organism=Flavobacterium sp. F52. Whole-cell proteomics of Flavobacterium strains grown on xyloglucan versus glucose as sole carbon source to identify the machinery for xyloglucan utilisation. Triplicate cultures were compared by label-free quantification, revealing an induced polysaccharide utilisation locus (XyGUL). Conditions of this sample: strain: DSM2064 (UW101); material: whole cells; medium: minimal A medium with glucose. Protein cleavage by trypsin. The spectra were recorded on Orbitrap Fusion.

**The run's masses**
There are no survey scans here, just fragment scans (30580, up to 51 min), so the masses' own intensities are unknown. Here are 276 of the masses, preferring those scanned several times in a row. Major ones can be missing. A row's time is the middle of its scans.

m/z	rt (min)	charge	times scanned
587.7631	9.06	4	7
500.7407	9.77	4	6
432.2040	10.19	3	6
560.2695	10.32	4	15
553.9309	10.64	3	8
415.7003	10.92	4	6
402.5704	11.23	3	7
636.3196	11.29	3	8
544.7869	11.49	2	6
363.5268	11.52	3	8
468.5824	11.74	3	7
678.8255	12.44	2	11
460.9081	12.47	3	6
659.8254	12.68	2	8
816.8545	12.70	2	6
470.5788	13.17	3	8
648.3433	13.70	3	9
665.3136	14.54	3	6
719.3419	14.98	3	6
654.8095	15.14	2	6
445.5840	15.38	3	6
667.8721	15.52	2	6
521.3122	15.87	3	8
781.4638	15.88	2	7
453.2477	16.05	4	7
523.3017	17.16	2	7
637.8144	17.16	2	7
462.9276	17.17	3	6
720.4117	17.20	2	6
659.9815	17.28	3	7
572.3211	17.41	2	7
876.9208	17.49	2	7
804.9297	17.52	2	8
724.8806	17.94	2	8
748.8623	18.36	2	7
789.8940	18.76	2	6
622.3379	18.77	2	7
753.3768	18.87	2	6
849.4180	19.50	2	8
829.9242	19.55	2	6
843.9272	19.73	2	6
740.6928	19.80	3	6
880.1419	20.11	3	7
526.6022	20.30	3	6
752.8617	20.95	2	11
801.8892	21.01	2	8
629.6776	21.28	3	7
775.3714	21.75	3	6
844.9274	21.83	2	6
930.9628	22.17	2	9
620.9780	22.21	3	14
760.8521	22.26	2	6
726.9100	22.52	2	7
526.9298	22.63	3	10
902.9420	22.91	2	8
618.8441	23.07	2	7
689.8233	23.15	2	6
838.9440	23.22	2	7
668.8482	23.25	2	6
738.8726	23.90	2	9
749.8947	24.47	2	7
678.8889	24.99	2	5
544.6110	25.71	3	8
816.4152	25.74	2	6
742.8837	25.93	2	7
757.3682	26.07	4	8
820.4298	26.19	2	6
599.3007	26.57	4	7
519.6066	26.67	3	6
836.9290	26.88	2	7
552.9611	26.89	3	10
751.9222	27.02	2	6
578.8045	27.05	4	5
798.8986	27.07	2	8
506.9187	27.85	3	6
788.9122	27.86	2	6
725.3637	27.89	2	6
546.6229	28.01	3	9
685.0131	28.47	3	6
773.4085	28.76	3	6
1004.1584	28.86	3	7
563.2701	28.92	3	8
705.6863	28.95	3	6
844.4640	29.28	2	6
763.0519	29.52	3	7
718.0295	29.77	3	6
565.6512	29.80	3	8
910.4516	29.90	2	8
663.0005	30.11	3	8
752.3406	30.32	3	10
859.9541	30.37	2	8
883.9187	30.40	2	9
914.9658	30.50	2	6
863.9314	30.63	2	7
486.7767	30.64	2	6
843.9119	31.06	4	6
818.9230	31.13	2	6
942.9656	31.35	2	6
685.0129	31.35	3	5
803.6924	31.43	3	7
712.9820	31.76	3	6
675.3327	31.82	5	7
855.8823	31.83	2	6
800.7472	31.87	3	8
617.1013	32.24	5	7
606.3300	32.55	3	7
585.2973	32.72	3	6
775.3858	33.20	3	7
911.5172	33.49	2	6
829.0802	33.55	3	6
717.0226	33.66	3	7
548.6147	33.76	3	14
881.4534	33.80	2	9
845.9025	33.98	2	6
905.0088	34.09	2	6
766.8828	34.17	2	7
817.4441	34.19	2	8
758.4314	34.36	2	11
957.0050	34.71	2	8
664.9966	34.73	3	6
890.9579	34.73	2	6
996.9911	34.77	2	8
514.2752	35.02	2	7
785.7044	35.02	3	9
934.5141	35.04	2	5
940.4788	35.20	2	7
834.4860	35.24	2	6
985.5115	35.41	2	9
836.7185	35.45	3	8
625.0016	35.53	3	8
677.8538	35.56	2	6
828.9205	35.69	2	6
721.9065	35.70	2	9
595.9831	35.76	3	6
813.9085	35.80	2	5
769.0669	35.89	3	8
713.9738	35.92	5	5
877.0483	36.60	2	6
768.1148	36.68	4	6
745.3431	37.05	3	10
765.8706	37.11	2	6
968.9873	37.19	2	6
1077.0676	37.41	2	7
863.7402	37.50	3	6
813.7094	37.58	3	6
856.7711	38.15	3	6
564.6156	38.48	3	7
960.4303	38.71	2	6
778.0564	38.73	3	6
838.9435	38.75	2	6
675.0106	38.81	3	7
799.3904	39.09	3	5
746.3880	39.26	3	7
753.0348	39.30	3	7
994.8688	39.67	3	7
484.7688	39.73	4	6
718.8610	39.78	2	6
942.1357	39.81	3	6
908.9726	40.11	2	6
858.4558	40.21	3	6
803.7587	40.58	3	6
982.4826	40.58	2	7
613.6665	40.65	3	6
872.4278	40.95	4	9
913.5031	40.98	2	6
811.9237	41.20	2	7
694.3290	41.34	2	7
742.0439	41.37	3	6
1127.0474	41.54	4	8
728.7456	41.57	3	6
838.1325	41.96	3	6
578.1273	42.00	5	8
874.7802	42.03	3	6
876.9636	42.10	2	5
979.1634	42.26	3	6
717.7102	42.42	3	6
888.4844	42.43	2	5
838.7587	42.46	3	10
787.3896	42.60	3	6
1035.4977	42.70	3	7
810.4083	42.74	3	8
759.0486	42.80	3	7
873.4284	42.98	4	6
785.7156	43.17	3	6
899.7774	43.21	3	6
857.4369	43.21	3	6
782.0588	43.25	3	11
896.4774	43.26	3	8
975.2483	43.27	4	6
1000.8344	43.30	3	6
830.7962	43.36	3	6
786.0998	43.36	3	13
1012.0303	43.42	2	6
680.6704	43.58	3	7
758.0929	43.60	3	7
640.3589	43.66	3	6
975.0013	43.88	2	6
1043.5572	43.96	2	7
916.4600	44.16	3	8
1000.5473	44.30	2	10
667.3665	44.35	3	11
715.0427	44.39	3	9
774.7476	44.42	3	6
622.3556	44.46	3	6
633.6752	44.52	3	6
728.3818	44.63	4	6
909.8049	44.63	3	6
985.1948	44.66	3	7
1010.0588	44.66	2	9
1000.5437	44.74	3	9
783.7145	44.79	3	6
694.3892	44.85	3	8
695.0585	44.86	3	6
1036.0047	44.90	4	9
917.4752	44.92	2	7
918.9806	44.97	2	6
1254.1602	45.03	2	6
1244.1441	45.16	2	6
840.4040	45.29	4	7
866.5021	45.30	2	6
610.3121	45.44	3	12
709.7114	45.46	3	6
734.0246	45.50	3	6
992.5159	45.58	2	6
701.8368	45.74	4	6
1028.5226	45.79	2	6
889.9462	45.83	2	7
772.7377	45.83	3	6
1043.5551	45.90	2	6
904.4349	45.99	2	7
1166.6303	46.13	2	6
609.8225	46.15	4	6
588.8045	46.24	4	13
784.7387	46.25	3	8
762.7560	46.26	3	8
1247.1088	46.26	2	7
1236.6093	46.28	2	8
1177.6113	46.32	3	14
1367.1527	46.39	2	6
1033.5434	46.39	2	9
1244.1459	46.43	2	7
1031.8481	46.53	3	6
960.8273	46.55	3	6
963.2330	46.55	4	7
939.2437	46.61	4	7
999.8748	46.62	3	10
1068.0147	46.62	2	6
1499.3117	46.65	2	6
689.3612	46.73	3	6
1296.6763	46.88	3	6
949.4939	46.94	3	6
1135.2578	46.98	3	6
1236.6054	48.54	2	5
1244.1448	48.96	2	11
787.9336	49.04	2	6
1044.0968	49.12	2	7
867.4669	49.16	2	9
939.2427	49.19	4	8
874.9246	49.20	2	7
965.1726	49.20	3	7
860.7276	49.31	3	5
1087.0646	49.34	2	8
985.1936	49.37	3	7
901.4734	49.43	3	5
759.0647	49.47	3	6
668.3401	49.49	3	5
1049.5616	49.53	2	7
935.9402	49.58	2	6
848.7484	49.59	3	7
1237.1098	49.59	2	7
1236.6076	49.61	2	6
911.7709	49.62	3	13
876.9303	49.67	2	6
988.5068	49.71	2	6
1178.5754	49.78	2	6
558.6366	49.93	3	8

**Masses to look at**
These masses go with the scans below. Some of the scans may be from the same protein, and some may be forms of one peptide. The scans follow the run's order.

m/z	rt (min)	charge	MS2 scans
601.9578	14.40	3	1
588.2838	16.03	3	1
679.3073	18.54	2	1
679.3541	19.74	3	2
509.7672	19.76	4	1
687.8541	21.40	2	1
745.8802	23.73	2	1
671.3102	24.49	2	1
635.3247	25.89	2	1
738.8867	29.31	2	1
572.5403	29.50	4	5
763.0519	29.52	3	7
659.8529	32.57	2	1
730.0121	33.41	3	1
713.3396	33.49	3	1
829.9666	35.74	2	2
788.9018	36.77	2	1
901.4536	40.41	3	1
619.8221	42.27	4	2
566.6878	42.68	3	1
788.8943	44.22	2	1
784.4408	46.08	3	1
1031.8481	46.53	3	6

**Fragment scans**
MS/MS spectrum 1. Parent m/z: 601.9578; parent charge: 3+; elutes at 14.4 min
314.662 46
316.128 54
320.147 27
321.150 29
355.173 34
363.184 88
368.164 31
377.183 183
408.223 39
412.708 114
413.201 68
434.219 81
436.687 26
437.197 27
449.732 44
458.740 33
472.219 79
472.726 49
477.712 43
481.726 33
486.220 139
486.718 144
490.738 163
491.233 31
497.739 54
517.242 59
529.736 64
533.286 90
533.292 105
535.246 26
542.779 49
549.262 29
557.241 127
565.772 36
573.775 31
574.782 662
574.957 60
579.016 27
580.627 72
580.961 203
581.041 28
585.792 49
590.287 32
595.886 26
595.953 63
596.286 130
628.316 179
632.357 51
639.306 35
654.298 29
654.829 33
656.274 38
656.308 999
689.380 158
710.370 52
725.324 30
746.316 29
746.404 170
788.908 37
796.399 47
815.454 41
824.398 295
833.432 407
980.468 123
Fragment ions: 434.219 y(4), 533.292 y(5) +V, 632.357 y(6) +V, 689.380 y(7) +G, 746.404 y(8) +G, 833.432 y(9) +S, 980.468 y(10) +M[+15.9949], 490.738 y(10)(2+), 574.782 y(12)(2+) +PA, 557.241 b(5), 656.308 b(6) +V, 377.183 b(7)(2+) +P, 824.398 b(8) +A, 486.220 b(9)(2+) +M[+15.9949], 529.736 b(10)(2+) +S, 458.740 y(10)-CH4SO(2+), 542.779 y(12)-CH4SO(2+), 565.772 y(12)-H2O(2+), 320.147 b(6)-NH3(2+), 477.712 b(9)-NH3(2+), 628.316 a(6), 796.399 a(8), 580.627 prec-CH4SO(3+), 595.953 prec-H2O(3+), 596.286 prec-NH3(3+), 486.718 b(9)(2+) 13C
Candidates, best first:
#1 GNRDNVPAM[+15.9949]SGGVVTDAK - 99%

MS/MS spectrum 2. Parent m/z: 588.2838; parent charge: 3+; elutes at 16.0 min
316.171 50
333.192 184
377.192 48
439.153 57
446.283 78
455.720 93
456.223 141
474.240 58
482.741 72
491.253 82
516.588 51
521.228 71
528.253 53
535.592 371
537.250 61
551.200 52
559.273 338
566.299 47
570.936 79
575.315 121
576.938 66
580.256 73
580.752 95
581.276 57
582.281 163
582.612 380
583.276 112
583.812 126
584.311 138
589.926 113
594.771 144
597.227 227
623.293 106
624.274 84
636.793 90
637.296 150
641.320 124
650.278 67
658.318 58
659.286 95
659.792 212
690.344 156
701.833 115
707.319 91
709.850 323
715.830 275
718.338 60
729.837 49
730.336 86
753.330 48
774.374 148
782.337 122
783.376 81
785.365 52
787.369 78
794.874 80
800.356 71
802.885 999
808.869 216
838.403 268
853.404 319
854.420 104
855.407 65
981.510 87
Fragment ions: none made
Candidates, best first: not identified

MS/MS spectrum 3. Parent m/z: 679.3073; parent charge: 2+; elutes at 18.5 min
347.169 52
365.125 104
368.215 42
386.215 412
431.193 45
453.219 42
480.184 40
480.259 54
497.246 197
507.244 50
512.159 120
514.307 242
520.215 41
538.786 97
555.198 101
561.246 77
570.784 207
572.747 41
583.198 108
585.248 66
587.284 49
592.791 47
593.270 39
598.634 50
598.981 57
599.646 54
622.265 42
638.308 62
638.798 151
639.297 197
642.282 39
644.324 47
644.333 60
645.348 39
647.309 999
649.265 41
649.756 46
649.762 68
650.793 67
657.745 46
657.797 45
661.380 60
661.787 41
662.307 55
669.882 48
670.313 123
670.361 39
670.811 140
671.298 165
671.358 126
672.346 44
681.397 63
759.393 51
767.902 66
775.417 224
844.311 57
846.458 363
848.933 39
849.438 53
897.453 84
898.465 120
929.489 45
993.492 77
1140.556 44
Fragment ions: 386.215 y(3) +PNR, 514.307 y(4) +K, 661.380 y(5) +F, 775.417 y(6) +N, 846.458 y(7) +A, 993.492 y(8) +M[+15.9949], 497.246 y(8)(2+), 1140.556 y(9) +F, 570.784 y(9)(2+), 650.793 y(10)(2+) +C[+57.0215], 365.125 b(3) +GC[+57.0215]F, 512.159 b(4) +M[+15.9949], 583.198 b(5) +A, 844.311 b(7) +NF, 929.489 y(8)-CH4SO, 538.786 y(9)-CH4SO(2+), 642.282 y(10)-NH3(2+), 647.309 prec-CH4SO(2+), 670.313 prec-H2O(2+), 670.811 prec-H2O(2+) 13C
Candidates, best first:
#1 GC[+57.0215]FM[+15.9949]ANFKPNR - 99%

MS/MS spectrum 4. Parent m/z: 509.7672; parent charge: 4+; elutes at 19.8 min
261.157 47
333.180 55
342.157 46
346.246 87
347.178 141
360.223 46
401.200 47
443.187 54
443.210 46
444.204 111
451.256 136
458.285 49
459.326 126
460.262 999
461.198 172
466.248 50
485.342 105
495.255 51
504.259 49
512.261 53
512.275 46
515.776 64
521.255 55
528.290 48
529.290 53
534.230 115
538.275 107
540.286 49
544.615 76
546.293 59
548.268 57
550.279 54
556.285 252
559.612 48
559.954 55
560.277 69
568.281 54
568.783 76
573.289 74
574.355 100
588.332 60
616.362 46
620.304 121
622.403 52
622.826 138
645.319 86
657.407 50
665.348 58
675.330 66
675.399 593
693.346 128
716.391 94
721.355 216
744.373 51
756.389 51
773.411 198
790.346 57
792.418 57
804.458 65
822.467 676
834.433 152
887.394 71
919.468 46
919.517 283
Fragment ions: 261.157 y(2) +NK, 360.223 y(3) +V, 588.332 y(5) +EV, 716.391 y(6) +Q, 773.411 y(7) +G, 451.256 y(8)(2+) +K, 515.776 y(9)(2+) +E, 573.289 y(10)(2+) +D, 622.826 y(11)(2+) +V, 556.285 b(5), 693.346 b(6) +H, 347.178 b(6)(2+), 792.418 b(7) +V, 568.281 b(10)(2+) +VDE, 559.612 b(15)(3+), 756.389 y(7)-NH3, 834.433 y(15)-NH3(2+), 538.275 b(5)-H2O, 675.330 b(6)-H2O, 528.290 a(5), 665.348 a(6), 342.157 internal-FGH, 443.210 internal-VVDE, 568.783 b(10)(2+) 13C
Candidates, best first:
#1 HTIFGHVVDEKGQEVVNK - 99%
Further peaks fit a co-eluting peptide: VPFTDIAKK (2+, m/z 509.80): 346.246 y(3), 459.326 y(4), 574.355 y(5), 675.399 y(6), 822.467 y(7), 919.517 y(8)

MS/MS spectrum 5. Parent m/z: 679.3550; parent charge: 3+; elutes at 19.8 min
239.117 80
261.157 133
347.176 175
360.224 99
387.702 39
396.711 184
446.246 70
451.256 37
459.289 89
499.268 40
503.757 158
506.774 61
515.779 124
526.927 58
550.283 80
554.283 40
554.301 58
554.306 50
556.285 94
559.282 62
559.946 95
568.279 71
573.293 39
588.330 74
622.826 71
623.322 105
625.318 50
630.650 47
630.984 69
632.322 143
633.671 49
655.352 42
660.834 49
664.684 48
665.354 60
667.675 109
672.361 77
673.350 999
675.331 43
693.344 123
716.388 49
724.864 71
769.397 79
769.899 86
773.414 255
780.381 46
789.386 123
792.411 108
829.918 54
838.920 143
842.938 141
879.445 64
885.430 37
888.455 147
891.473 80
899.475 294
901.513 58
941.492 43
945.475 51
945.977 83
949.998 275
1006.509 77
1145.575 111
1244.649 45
The same neutral mass as scan 4, in a different charge state and at about the same time. Recurring here: that scan's y(3), y(5), y(6), y(7), y(8)(2+), y(9)(2+), y(10)(2+) and y(11)(2+).
Fragment ions: 261.157 y(2) +NK, 360.224 y(3) +V, 459.289 y(4) +V, 588.330 y(5) +E, 716.388 y(6) +Q, 773.414 y(7) +G, 901.513 y(8) +K, 451.256 y(8)(2+), 515.779 y(9)(2+) +E, 1145.575 y(10) +D, 573.293 y(10)(2+), 1244.649 y(11) +V, 622.826 y(11)(2+), 672.361 y(12)(2+) +V, 769.397 y(14)(2+) +GH, 842.938 y(15)(2+) +F, 899.475 y(16)(2+) +I, 949.998 y(17)(2+) +T, 633.671 y(17)(3+), 239.117 b(2) +HT, 499.268 b(4) +IF, 556.285 b(5) +G, 693.344 b(6) +H, 347.176 b(6)(2+), 792.411 b(7) +V, 396.711 b(7)(2+), 891.473 b(8) +V, 446.246 b(8)(2+), 1006.509 b(9) +D, 503.757 b(9)(2+), 568.279 b(10)(2+) +E, 632.322 b(11)(2+) +K, 660.834 b(12)(2+) +G, 724.864 b(13)(2+) +Q, 789.386 b(14)(2+) +E, 838.920 b(15)(2+) +V, 888.455 b(16)(2+) +V, 945.475 b(17)(2+) +N, 506.774 y(9)-H2O(2+), 941.492 y(17)-NH3(2+), 675.331 b(6)-H2O, 387.702 b(7)-H2O(2+), 623.322 b(11)-H2O(2+), 780.381 b(14)-H2O(2+), 829.918 b(15)-H2O(2+), 879.445 b(16)-H2O(2+), 665.354 a(6), 673.350 prec-H2O(3+), 769.899 y(14)(2+) 13C, 945.977 b(17)(2+) 13C
Candidates, best first:
#1 HTIFGHVVDEKGQEVVNK - 99%

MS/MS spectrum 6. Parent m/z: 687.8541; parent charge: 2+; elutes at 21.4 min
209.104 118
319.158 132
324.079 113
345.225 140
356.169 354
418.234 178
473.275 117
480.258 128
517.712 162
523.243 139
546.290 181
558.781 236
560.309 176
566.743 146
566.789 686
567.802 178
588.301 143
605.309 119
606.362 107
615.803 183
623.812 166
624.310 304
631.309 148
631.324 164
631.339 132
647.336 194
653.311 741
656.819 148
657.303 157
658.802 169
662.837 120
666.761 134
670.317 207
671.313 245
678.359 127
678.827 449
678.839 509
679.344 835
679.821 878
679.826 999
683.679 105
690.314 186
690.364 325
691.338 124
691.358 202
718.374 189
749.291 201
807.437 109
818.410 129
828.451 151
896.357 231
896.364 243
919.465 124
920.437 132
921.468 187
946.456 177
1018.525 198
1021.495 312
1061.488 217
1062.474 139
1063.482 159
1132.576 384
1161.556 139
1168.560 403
Fragment ions: 345.225 y(3) +LGR, 807.437 y(7), 1132.576 y(10) +PNN, 566.789 y(10)(2+), 623.812 y(11)(2+) +N, 319.158 b(6)-H2O(2+), 679.344 prec-NH3(2+)
Candidates, best first:
#1 KNPNNSFEVLGR - 90%

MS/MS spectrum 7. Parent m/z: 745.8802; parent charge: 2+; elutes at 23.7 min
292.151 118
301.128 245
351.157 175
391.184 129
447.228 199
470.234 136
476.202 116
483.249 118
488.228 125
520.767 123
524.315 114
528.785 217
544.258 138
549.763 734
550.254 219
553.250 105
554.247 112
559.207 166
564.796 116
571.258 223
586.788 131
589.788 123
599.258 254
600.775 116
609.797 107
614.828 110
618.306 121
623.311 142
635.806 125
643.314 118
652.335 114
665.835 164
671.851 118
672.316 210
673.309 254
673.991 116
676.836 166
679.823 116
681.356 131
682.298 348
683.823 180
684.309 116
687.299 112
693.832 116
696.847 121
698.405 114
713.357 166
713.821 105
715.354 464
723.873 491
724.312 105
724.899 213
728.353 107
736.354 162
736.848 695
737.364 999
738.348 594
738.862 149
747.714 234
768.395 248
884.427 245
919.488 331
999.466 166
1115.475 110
Fragment ions: 470.234 b(4), 768.395 b(7) +NAL, 549.763 b(10)(2+) +TND, 483.249 b(9)-H2O(2+), 737.364 prec-NH3(2+)
Candidates, best first:
#1 TRPDNALTNDFVK - 55%
#2 FNTAHPAVNISYR isolated at M+1 - 20%

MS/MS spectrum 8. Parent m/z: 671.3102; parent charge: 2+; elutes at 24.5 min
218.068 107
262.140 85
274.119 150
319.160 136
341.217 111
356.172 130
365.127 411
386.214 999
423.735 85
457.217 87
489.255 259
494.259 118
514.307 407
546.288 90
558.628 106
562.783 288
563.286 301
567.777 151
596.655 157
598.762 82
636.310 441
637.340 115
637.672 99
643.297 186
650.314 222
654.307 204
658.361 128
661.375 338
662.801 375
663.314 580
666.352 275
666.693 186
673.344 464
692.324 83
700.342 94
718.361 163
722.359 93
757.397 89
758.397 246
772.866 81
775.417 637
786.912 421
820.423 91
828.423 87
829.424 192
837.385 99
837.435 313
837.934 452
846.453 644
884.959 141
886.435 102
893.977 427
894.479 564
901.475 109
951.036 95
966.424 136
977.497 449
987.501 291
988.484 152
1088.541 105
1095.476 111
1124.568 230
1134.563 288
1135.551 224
Against scan 3, the neutral mass is about 15.99 Da lighter. Recurring here: scan 3's b(3), y(3), y(4), y(5), y(6) and y(7). Shifted by that mass, divided by the ion's charge: scan 3's y(8) to 977.497, y(8)(2+) to 489.255, y(9) to 1124.568, y(9)(2+) to 562.783.
Fragment ions: 386.214 y(3) +PNR, 514.307 y(4) +K, 661.375 y(5) +F, 775.417 y(6) +N, 846.453 y(7) +A, 423.735 y(7)(2+), 977.497 y(8) +M, 489.255 y(8)(2+), 1124.568 y(9) +F, 562.783 y(9)(2+), 365.127 b(3) +GC[+57.0215]F, 758.397 y(6)-NH3, 829.424 y(7)-NH3, 662.801 prec-NH3(2+), 563.286 y(9)(2+) 13C
Candidates, best first:
#1 GC[+57.0215]FMANFKPNR - 99%
Further peaks fit a co-eluting peptide: FTEEDGSFHFK (2+, m/z 672.30): 722.359 y(6), 837.385 y(7), 966.424 y(8), 1095.476 y(9)

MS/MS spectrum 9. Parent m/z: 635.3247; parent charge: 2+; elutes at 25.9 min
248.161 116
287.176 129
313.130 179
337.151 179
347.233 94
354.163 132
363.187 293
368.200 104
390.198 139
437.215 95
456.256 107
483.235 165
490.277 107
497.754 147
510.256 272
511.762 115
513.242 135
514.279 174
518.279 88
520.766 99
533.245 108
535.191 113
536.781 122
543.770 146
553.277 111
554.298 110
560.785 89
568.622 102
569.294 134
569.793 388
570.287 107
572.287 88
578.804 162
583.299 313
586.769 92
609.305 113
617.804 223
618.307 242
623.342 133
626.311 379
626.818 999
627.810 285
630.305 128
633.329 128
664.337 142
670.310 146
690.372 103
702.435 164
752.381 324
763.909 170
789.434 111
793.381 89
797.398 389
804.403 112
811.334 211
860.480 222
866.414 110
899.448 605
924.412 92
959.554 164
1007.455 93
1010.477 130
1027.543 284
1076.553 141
Fragment ions: 363.187 y(3) +SEK, 510.256 y(4) +F, 623.342 y(5) +L, 752.381 y(6) +E, 899.448 y(7) +F, 1027.543 y(8) +K, 514.279 y(8)(2+), 518.279 b(4), 497.754 b(8)(2+), 569.294 y(9)-H2O(2+), 569.793 y(9)-NH3(2+), 553.277 b(9)-H2O(2+), 490.277 a(4), 626.311 prec-H2O(2+), 626.818 prec-NH3(2+)
Candidates, best first:
#1 NQKFELFSEK - 99%

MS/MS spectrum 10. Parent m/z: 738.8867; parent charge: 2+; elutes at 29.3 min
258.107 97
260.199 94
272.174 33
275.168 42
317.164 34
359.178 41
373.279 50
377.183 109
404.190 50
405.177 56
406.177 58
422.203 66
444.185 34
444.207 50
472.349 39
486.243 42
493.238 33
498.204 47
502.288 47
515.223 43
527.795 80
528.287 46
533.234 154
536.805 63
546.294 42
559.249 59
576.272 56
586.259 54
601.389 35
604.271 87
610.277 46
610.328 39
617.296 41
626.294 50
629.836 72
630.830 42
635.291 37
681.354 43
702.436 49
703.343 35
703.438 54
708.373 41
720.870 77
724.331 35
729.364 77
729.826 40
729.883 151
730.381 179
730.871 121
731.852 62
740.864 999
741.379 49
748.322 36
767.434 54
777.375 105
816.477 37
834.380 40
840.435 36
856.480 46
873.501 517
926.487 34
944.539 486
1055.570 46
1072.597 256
Fragment ions: 260.199 y(2) +LK, 373.279 y(3) +I, 472.349 y(4) +V, 601.389 y(5) +E, 702.436 y(6) +T, 816.477 y(7) +N, 873.501 y(8) +G, 944.539 y(9) +A, 1072.597 y(10) +Q, 536.805 y(10)(2+), 610.328 y(11)(2+) +F, 258.107 b(3) +AEG, 405.177 b(4) +F, 533.234 b(5) +Q, 604.271 b(6) +A, 856.480 y(8)-NH3, 1055.570 y(10)-NH3, 527.795 y(10)-H2O(2+), 528.287 y(10)-NH3(2+), 629.836 y(12)-H2O(2+), 515.223 b(5)-H2O, 586.259 b(6)-H2O, 377.183 a(4), 576.272 a(6), 729.883 prec-H2O(2+), 730.381 prec-NH3(2+), 404.190 internal-GFQA, 444.207 internal-NTEV
Candidates, best first:
#1 AEGFQAGNTEVILK - 99%

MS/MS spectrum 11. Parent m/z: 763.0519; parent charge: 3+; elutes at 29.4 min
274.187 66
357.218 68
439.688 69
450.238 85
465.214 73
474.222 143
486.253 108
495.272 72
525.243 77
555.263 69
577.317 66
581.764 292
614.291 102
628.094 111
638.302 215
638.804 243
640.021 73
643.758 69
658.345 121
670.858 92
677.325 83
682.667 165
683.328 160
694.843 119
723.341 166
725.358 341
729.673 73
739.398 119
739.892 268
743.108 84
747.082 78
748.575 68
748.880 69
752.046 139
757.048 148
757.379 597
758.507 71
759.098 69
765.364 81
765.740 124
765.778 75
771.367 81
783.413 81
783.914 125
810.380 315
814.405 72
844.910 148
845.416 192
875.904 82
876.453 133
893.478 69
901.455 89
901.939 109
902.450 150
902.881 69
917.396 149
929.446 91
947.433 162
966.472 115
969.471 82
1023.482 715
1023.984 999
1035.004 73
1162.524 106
Fragment ions: 723.341 y(6), 810.380 y(7) +S, 947.433 y(8) +H, 474.222 y(8)(2+), 1162.524 y(10) +SQ, 581.764 y(10)(2+), 638.302 y(11)(2+) +I, 694.843 y(12)(2+) +I, 844.910 y(14)(2+) +YH, 901.455 y(15)(2+) +L, 1023.482 y(17)(2+) +DE, 725.358 y(18)(3+) +K, 357.218 b(3) +LKD, 486.253 b(4) +E, 450.238 b(7)(2+) +LYH, 670.858 b(11)(2+), 739.398 b(12)(2+) +H, 465.214 y(8)-H2O(2+), 757.048 prec-H2O(3+), 757.379 prec-NH3(3+), 638.804 y(11)(2+) 13C, 845.416 y(14)(2+) 13C, 1023.984 y(17)(2+) 13C
Candidates, best first:
#1 LKDELYHIISQHSGQSFER - 99%

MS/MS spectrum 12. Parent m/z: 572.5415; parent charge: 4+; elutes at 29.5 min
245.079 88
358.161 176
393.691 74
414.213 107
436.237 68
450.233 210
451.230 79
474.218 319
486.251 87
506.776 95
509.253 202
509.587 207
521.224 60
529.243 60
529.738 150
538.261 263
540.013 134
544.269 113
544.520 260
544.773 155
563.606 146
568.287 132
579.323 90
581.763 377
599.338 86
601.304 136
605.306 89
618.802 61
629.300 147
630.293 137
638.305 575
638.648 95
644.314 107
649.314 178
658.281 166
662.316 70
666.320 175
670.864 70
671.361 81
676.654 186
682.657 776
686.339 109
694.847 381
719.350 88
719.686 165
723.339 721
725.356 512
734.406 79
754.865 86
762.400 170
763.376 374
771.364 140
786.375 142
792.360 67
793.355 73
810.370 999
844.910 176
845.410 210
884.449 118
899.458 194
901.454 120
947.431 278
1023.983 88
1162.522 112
The same neutral mass as scan 11, in a different charge state and at about the same time. The peaks in common include scan 11's y(8)(2+), y(10), y(10)(2+), y(11)(2+), y(12)(2+), y(14)(2+), y(15)(2+) and y(18)(3+).
Fragment ions: 451.230 y(3) +FER, 538.261 y(4) +S, 666.320 y(5) +Q, 723.339 y(6) +G, 810.370 y(7) +S, 947.431 y(8) +H, 474.218 y(8)(2+), 1162.522 y(10) +SQ, 581.763 y(10)(2+), 638.305 y(11)(2+) +I, 694.847 y(12)(2+) +I, 763.376 y(13)(2+) +H, 509.253 y(13)(3+), 844.910 y(14)(2+) +Y, 563.606 y(14)(3+), 901.454 y(15)(2+) +L, 601.304 y(15)(3+), 644.314 y(16)(3+) +E, 682.657 y(17)(3+) +D, 725.356 y(18)(3+) +K, 544.269 y(18)(4+), 486.251 b(4), 599.338 b(5) +L, 762.400 b(6) +Y, 899.458 b(7) +H, 450.233 b(7)(2+), 506.776 b(8)(2+) +I, 670.864 b(11)(2+) +ISQ, 792.360 y(7)-H2O, 529.243 y(9)-H2O(2+), 529.738 y(9)-NH3(2+), 629.300 y(11)-H2O(2+), 686.339 y(12)-NH3(2+), 754.865 y(13)-NH3(2+), 734.406 a(6), 568.287 prec-NH3(4+), 358.161 internal-DEL, 414.213 internal-LYH, 521.224 internal-DELY, 509.587 y(13)(3+) 13C, 544.520 y(18)(4+) 13C, 544.773 y(18)(4+) 13C2, 671.361 b(11)(2+) 13C, 845.410 y(14)(2+) 13C
Candidates, best first:
#1 LKDELYHIISQHSGQSFER - 99%

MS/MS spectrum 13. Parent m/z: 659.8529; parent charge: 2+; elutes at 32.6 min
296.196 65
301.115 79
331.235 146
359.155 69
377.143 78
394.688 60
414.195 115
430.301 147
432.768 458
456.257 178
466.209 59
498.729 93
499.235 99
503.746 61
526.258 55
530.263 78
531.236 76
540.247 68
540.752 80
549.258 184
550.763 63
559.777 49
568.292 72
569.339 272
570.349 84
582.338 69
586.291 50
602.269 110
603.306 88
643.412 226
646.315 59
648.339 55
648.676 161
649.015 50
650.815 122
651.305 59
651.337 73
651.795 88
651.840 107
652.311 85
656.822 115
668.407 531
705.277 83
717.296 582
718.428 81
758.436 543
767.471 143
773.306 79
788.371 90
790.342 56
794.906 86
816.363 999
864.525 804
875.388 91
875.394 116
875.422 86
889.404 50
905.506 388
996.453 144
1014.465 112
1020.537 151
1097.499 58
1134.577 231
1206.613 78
Fragment ions: 331.235 y(3) +AIK, 430.301 y(4) +V, 643.412 y(6) +NV, 758.436 y(7) +D, 905.506 y(8) +F, 1020.537 y(9) +D, 1134.577 y(10) +N, 603.306 y(11)(2+) +A, 414.195 b(4), 790.342 b(7) +FDN, 889.404 b(8) +V, 773.306 b(7)-NH3, 651.337 prec-NH3(2+), 301.115 internal-AND, 377.143 internal-NDF, 651.840 prec-NH3(2+) 13C
Candidates, best first:
#1 LANDFDNVVAIK - 99%

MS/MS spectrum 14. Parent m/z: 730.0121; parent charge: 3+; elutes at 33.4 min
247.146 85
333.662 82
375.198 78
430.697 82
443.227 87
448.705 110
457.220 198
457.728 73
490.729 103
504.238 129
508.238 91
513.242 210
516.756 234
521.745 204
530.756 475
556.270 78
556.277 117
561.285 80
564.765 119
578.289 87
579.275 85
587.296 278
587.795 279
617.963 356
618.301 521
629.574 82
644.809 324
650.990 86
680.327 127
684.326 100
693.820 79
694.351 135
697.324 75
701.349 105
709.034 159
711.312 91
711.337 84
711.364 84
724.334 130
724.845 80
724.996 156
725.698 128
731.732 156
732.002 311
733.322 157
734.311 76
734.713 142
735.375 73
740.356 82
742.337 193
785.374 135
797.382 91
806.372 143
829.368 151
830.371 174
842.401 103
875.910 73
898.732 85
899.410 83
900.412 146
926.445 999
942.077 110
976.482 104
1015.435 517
Fragment ions: 556.277 y(4), 742.337 y(6) +GE, 829.368 y(7) +S, 900.412 y(8) +A, 1015.435 y(9) +D, 564.765 y(10)(2+) +I, 684.326 b(6), 785.374 b(7) +T, 457.220 b(8)(2+) +Q, 530.756 b(9)(2+) +F, 587.296 b(10)(2+) +I, 644.809 b(11)(2+) +D, 680.327 b(12)(2+) +A, 333.662 b(6)-H2O(2+), 448.705 b(8)-NH3(2+), 521.745 b(9)-H2O(2+), 578.289 b(10)-H2O(2+), 724.334 prec-NH3(3+), 587.795 b(10)(2+) 13C
Candidates, best first:
#1 HKTDTTTQFIDASGEDFFK - 99%

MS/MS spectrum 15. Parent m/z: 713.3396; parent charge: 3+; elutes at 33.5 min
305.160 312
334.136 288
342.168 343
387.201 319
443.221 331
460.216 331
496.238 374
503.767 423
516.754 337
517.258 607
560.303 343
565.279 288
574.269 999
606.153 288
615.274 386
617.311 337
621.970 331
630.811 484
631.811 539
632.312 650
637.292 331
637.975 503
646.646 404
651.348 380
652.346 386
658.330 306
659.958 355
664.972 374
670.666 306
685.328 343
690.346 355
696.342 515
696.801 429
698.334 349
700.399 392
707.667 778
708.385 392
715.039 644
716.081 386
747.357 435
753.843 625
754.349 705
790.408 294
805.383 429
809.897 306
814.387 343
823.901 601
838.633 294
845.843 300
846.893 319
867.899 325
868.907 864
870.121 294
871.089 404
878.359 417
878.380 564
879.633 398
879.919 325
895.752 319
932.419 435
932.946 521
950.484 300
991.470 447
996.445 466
Fragment ions: 878.380 y(7), 991.470 y(8) +L, 496.238 y(8)(2+), 443.221 b(8)(2+), 516.754 b(9)(2+) +F, 574.269 b(10)(2+) +D, 630.811 b(11)(2+) +L, 753.843 b(13)(2+) +MD, 867.899 b(15)(2+) +EV, 932.419 b(16)(2+) +E, 996.445 b(17)(2+) +Q, 707.667 prec-NH3(3+), 334.136 internal-DAF, 754.349 b(13)(2+) 13C
Candidates, best first:
#1 LDREGKDAFDLMDEVEQK - 99%

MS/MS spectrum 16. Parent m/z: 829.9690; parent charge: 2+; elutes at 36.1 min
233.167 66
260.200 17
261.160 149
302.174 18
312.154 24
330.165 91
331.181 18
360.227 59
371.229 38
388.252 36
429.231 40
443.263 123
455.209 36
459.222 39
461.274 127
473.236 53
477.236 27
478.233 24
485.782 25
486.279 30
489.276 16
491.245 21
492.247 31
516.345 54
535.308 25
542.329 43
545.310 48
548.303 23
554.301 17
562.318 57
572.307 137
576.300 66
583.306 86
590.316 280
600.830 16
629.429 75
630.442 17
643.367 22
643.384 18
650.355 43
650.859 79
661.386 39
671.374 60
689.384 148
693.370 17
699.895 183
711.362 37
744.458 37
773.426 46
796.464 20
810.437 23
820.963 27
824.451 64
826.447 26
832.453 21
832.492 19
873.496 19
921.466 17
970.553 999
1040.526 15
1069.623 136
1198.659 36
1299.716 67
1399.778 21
Fragment ions: 260.200 y(2) +IK, 388.252 y(3) +Q, 516.345 y(4) +K, 629.429 y(5) +L, 744.458 y(6) +D, 873.496 y(7) +E, 970.553 y(8) +P, 485.782 y(8)(2+), 1069.623 y(9) +V, 535.308 y(9)(2+), 1198.659 y(10) +E, 1299.716 y(11) +T, 650.355 y(11)(2+), 699.895 y(12)(2+) +V, 773.426 y(13)(2+) +F, 261.160 b(2) +LF, 360.227 b(3) +V, 461.274 b(4) +T, 590.316 b(5) +E, 689.384 b(6) +V, 371.229 y(3)-NH3, 443.263 b(4)-H2O, 572.307 b(5)-H2O, 671.374 b(6)-H2O, 233.167 a(2), 562.318 a(5), 661.386 a(6), 820.963 prec-H2O(2+), 312.154 internal-VTE-H2O, 330.165 internal-VTE, 429.231 internal-VTEV, 455.209 internal-EVPE, 477.236 internal-FVTE, 583.306 internal-PEDLK, 711.362 internal-PEDLKQ
Candidates, best first:
#1 LFVTEVPEDLKQIK - 99%

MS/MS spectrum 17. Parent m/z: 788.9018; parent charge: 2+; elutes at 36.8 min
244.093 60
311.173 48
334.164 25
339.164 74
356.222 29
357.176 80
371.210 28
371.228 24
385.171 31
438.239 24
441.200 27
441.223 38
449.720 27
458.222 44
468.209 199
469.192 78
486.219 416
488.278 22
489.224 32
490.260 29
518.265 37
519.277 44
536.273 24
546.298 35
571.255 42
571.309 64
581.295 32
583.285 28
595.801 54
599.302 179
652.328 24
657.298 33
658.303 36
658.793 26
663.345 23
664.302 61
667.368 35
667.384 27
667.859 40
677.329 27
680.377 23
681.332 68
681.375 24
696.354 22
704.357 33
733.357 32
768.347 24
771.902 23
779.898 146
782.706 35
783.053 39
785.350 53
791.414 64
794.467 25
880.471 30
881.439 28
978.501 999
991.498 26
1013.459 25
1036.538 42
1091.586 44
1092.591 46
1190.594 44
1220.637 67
Fragment ions: 371.210 y(3) +SHK, 518.265 y(4) +F, 681.332 y(5) +Y, 881.439 y(7) +SI, 441.223 y(7)(2+), 978.501 y(8) +P, 1091.586 y(9) +I, 546.298 y(9)(2+), 1220.637 y(10) +E, 667.368 y(11)(2+) +I, 244.093 b(2) +EN, 357.176 b(3) +I, 486.219 b(4) +E, 599.302 b(5) +I, 696.354 b(6) +P, 664.302 y(5)-NH3, 339.164 b(3)-H2O, 468.209 b(4)-H2O, 469.192 b(4)-NH3, 581.295 b(5)-H2O, 458.222 a(4), 571.309 a(5), 779.898 prec-H2O(2+), 1092.591 y(9) 13C
Candidates, best first:
#1 ENIEIPSIYFSHK - 99%
Further peaks fit a co-eluting peptide: KFQYLINEWGADLQSEHER (3+, m/z 788.38): 657.298 y(5), 680.377 b(5), 785.350 y(6), 1013.459 y(8), 1036.538 b(8)

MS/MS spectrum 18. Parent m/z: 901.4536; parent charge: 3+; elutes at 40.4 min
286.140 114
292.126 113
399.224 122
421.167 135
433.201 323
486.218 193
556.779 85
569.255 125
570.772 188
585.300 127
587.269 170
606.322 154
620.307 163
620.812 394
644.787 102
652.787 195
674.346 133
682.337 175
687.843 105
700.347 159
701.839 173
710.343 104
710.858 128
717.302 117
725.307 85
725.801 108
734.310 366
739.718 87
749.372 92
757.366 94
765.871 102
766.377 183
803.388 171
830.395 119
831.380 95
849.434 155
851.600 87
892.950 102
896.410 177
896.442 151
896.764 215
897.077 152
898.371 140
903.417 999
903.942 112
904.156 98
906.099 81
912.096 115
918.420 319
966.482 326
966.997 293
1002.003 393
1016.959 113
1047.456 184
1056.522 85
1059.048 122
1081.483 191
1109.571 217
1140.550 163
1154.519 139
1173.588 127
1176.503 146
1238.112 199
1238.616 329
Fragment ions: 849.434 y(15)(2+), 892.950 y(16)(2+) +S, 966.482 y(17)(2+) +F, 1002.003 y(18)(2+) +A, 1173.588 y(21)(2+) +ETI, 1238.112 y(22)(2+) +E, 486.218 b(4), 587.269 b(5) +T, 700.347 b(6) +I, 569.255 b(5)-H2O, 682.337 b(6)-H2O, 1238.616 y(22)(2+) 13C
Candidates, best first:
#1 NIEETIAFSDVQNNPELDKIVGEK - 90%

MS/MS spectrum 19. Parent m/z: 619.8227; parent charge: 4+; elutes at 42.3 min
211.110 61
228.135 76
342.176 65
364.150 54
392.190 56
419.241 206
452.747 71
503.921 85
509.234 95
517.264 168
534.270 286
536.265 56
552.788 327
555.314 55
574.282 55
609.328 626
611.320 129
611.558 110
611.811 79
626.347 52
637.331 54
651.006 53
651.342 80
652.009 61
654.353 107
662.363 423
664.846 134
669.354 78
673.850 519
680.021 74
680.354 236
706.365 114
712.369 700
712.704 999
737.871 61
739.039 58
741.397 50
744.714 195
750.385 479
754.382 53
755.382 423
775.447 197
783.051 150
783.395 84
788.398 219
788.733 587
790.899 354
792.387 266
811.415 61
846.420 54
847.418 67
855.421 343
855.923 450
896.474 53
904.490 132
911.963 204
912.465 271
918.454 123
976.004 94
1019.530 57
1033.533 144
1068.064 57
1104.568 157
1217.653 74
Fragment ions: none made
Candidates, best first: unidentified

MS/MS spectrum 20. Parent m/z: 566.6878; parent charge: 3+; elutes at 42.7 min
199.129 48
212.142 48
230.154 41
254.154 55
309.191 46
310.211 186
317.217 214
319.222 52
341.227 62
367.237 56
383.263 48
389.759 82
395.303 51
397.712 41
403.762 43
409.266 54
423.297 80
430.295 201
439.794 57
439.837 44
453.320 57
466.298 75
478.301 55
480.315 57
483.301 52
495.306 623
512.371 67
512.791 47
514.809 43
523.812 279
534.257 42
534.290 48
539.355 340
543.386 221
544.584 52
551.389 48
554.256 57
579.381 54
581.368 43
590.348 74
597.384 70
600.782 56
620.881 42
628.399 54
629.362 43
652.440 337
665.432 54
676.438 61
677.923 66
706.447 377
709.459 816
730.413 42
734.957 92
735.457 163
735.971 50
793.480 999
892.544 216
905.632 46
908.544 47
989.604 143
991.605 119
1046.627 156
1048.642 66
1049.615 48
Fragment ions: 317.217 y(3) +LGK, 430.295 y(4) +L, 543.386 y(5) +L, 706.447 y(6) +Y, 793.480 y(7) +S, 892.544 y(8) +V, 989.604 y(9) +P, 495.306 y(9)(2+), 1046.627 y(10) +G, 523.812 y(10)(2+), 734.957 y(14)(2+), 230.154 b(2) +TK, 539.355 b(5) +PVL, 652.440 b(6) +I, 709.459 b(7) +G, 403.762 b(8)(2+) +P, 514.809 y(10)-H2O(2+), 677.923 y(13)-NH3(2+), 212.142 b(2)-H2O, 309.191 b(3)-H2O, 310.211 internal-PVL, 383.263 internal-VLIG, 423.297 internal-PVLI, 480.315 internal-PVLIG, 735.457 y(14)(2+) 13C
Candidates, best first:
#1 TKPVLIGPVSYLLLGK - 99%

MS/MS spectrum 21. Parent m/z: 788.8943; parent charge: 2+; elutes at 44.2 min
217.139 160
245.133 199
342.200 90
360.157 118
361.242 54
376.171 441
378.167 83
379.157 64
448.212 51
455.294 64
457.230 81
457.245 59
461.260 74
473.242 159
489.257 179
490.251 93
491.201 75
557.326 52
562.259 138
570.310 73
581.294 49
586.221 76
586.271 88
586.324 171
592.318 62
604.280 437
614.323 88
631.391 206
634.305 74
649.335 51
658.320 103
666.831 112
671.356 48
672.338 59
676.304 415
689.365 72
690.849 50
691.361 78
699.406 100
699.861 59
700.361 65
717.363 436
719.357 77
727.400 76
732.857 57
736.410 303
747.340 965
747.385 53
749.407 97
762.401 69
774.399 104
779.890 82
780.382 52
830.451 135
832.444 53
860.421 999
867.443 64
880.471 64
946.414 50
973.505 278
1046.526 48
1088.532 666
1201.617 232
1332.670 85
Fragment ions: 448.212 y(3) +DWK, 562.259 y(4) +N, 676.304 y(5) +N, 747.340 y(6) +A, 860.421 y(7) +L, 973.505 y(8) +I, 1088.532 y(9) +D, 1201.617 y(10) +L, 1332.670 y(11) +M, 666.831 y(11)(2+), 245.133 b(2) +LM, 376.171 b(3) +M, 489.257 b(4) +L, 604.280 b(5) +D, 717.363 b(6) +I, 830.451 b(7) +L, 658.320 y(11)-NH3(2+), 586.271 b(5)-H2O, 217.139 a(2), 461.260 a(4), 689.365 a(6), 779.890 prec-H2O(2+), 780.382 prec-NH3(2+), 342.200 internal-LDI, 360.157 internal-MLD, 473.242 internal-MLDI
Candidates, best first:
#1 LMMLDILANNDWK - 99%

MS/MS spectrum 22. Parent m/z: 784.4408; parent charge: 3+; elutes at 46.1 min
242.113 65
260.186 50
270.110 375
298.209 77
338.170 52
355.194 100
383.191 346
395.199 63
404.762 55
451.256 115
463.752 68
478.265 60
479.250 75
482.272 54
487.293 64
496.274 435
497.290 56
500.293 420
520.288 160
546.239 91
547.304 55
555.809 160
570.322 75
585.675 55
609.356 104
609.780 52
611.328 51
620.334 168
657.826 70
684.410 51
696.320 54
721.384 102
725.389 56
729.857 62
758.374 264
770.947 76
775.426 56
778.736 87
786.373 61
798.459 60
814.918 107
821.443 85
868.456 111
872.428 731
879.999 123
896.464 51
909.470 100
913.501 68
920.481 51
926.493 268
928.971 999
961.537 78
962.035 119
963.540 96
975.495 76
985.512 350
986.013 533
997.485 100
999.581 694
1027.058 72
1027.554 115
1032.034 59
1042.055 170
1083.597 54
Fragment ions: 999.581 y(9), 500.293 y(9)(2+), 570.322 b(5), 926.493 b(8) +LNE, 909.470 b(8)-NH3
Candidates, best first:
#1 QNTIILNELAEIPQALQTTLK - 60%

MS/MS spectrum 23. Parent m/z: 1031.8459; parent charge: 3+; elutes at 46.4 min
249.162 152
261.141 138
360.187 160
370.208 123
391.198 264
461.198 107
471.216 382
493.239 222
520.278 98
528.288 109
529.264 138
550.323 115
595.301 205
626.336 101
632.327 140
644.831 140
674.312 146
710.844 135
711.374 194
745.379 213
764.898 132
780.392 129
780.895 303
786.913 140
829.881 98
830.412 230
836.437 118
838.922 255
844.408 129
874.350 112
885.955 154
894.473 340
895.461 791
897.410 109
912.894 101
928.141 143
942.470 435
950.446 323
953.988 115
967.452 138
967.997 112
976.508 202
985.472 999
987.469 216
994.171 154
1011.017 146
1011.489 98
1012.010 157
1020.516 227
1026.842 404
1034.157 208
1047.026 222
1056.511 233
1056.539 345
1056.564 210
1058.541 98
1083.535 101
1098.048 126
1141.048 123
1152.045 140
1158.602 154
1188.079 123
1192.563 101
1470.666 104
Fragment ions: 985.472 y(8), 493.239 y(8)(2+), 1056.511 y(9) +A, 471.216 b(5), 942.470 b(9), 967.452 y(8)-H2O, 1011.489 y(18)-NH3(2+), 370.208 internal-IAAN, 391.198 internal-NLY
Candidates, best first:
#1 GIDGQPQFVISYIAANLYSAPTTSNYFR - 60%

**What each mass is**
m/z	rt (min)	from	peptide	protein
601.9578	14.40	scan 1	GNRDNVPAM[+15.9949]SGGVVTDAK	-
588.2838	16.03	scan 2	unknown	-
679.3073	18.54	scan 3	GC[+57.0215]FM[+15.9949]ANFKPNR	-
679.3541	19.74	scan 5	HTIFGHVVDEKGQEVVNK	-
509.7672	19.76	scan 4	HTIFGHVVDEKGQEVVNK	-
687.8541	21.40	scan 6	KNPNNSFEVLGR	-
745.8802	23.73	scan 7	TRPDNALTNDFVK (uncertain)	-
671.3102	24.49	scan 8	GC[+57.0215]FMANFKPNR	-
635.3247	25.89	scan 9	NQKFELFSEK	metE
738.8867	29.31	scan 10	AEGFQAGNTEVILK	-
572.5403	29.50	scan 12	LKDELYHIISQHSGQSFER	-
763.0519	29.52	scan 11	LKDELYHIISQHSGQSFER	-
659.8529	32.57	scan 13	LANDFDNVVAIK	-
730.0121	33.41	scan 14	HKTDTTTQFIDASGEDFFK	-
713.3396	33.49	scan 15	LDREGKDAFDLMDEVEQK	prfC
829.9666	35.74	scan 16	LFVTEVPEDLKQIK	Hpt domain-containing protein (A0A1G5I0S7)
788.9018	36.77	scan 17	ENIEIPSIYFSHK	-
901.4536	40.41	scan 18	NIEETIAFSDVQNNPELDKIVGEK	prfC
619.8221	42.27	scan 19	unknown	-
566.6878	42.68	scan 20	TKPVLIGPVSYLLLGK	metE
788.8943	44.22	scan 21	LMMLDILANNDWK	-
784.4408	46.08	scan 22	QNTIILNELAEIPQALQTTLK (uncertain)	-
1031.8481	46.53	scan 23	GIDGQPQFVISYIAANLYSAPTTSNYFR (uncertain)	-

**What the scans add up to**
- Scans 9 and 20: 2 peptides of 5-methyltetrahydropteroyltriglutamate--homocysteine methyltransferase (metE, A0A444W3I8, Flavobacterium anhuiense). These scans cover residues 132-141 and 156-171 of its 773 residues.
- Scans 15 and 18: 2 peptides of Peptide chain release factor 3 (prfC, A0ABY0M6B8, Flavobacterium anhuiense). These scans cover residues 141-158 and 197-220 of its 530 residues.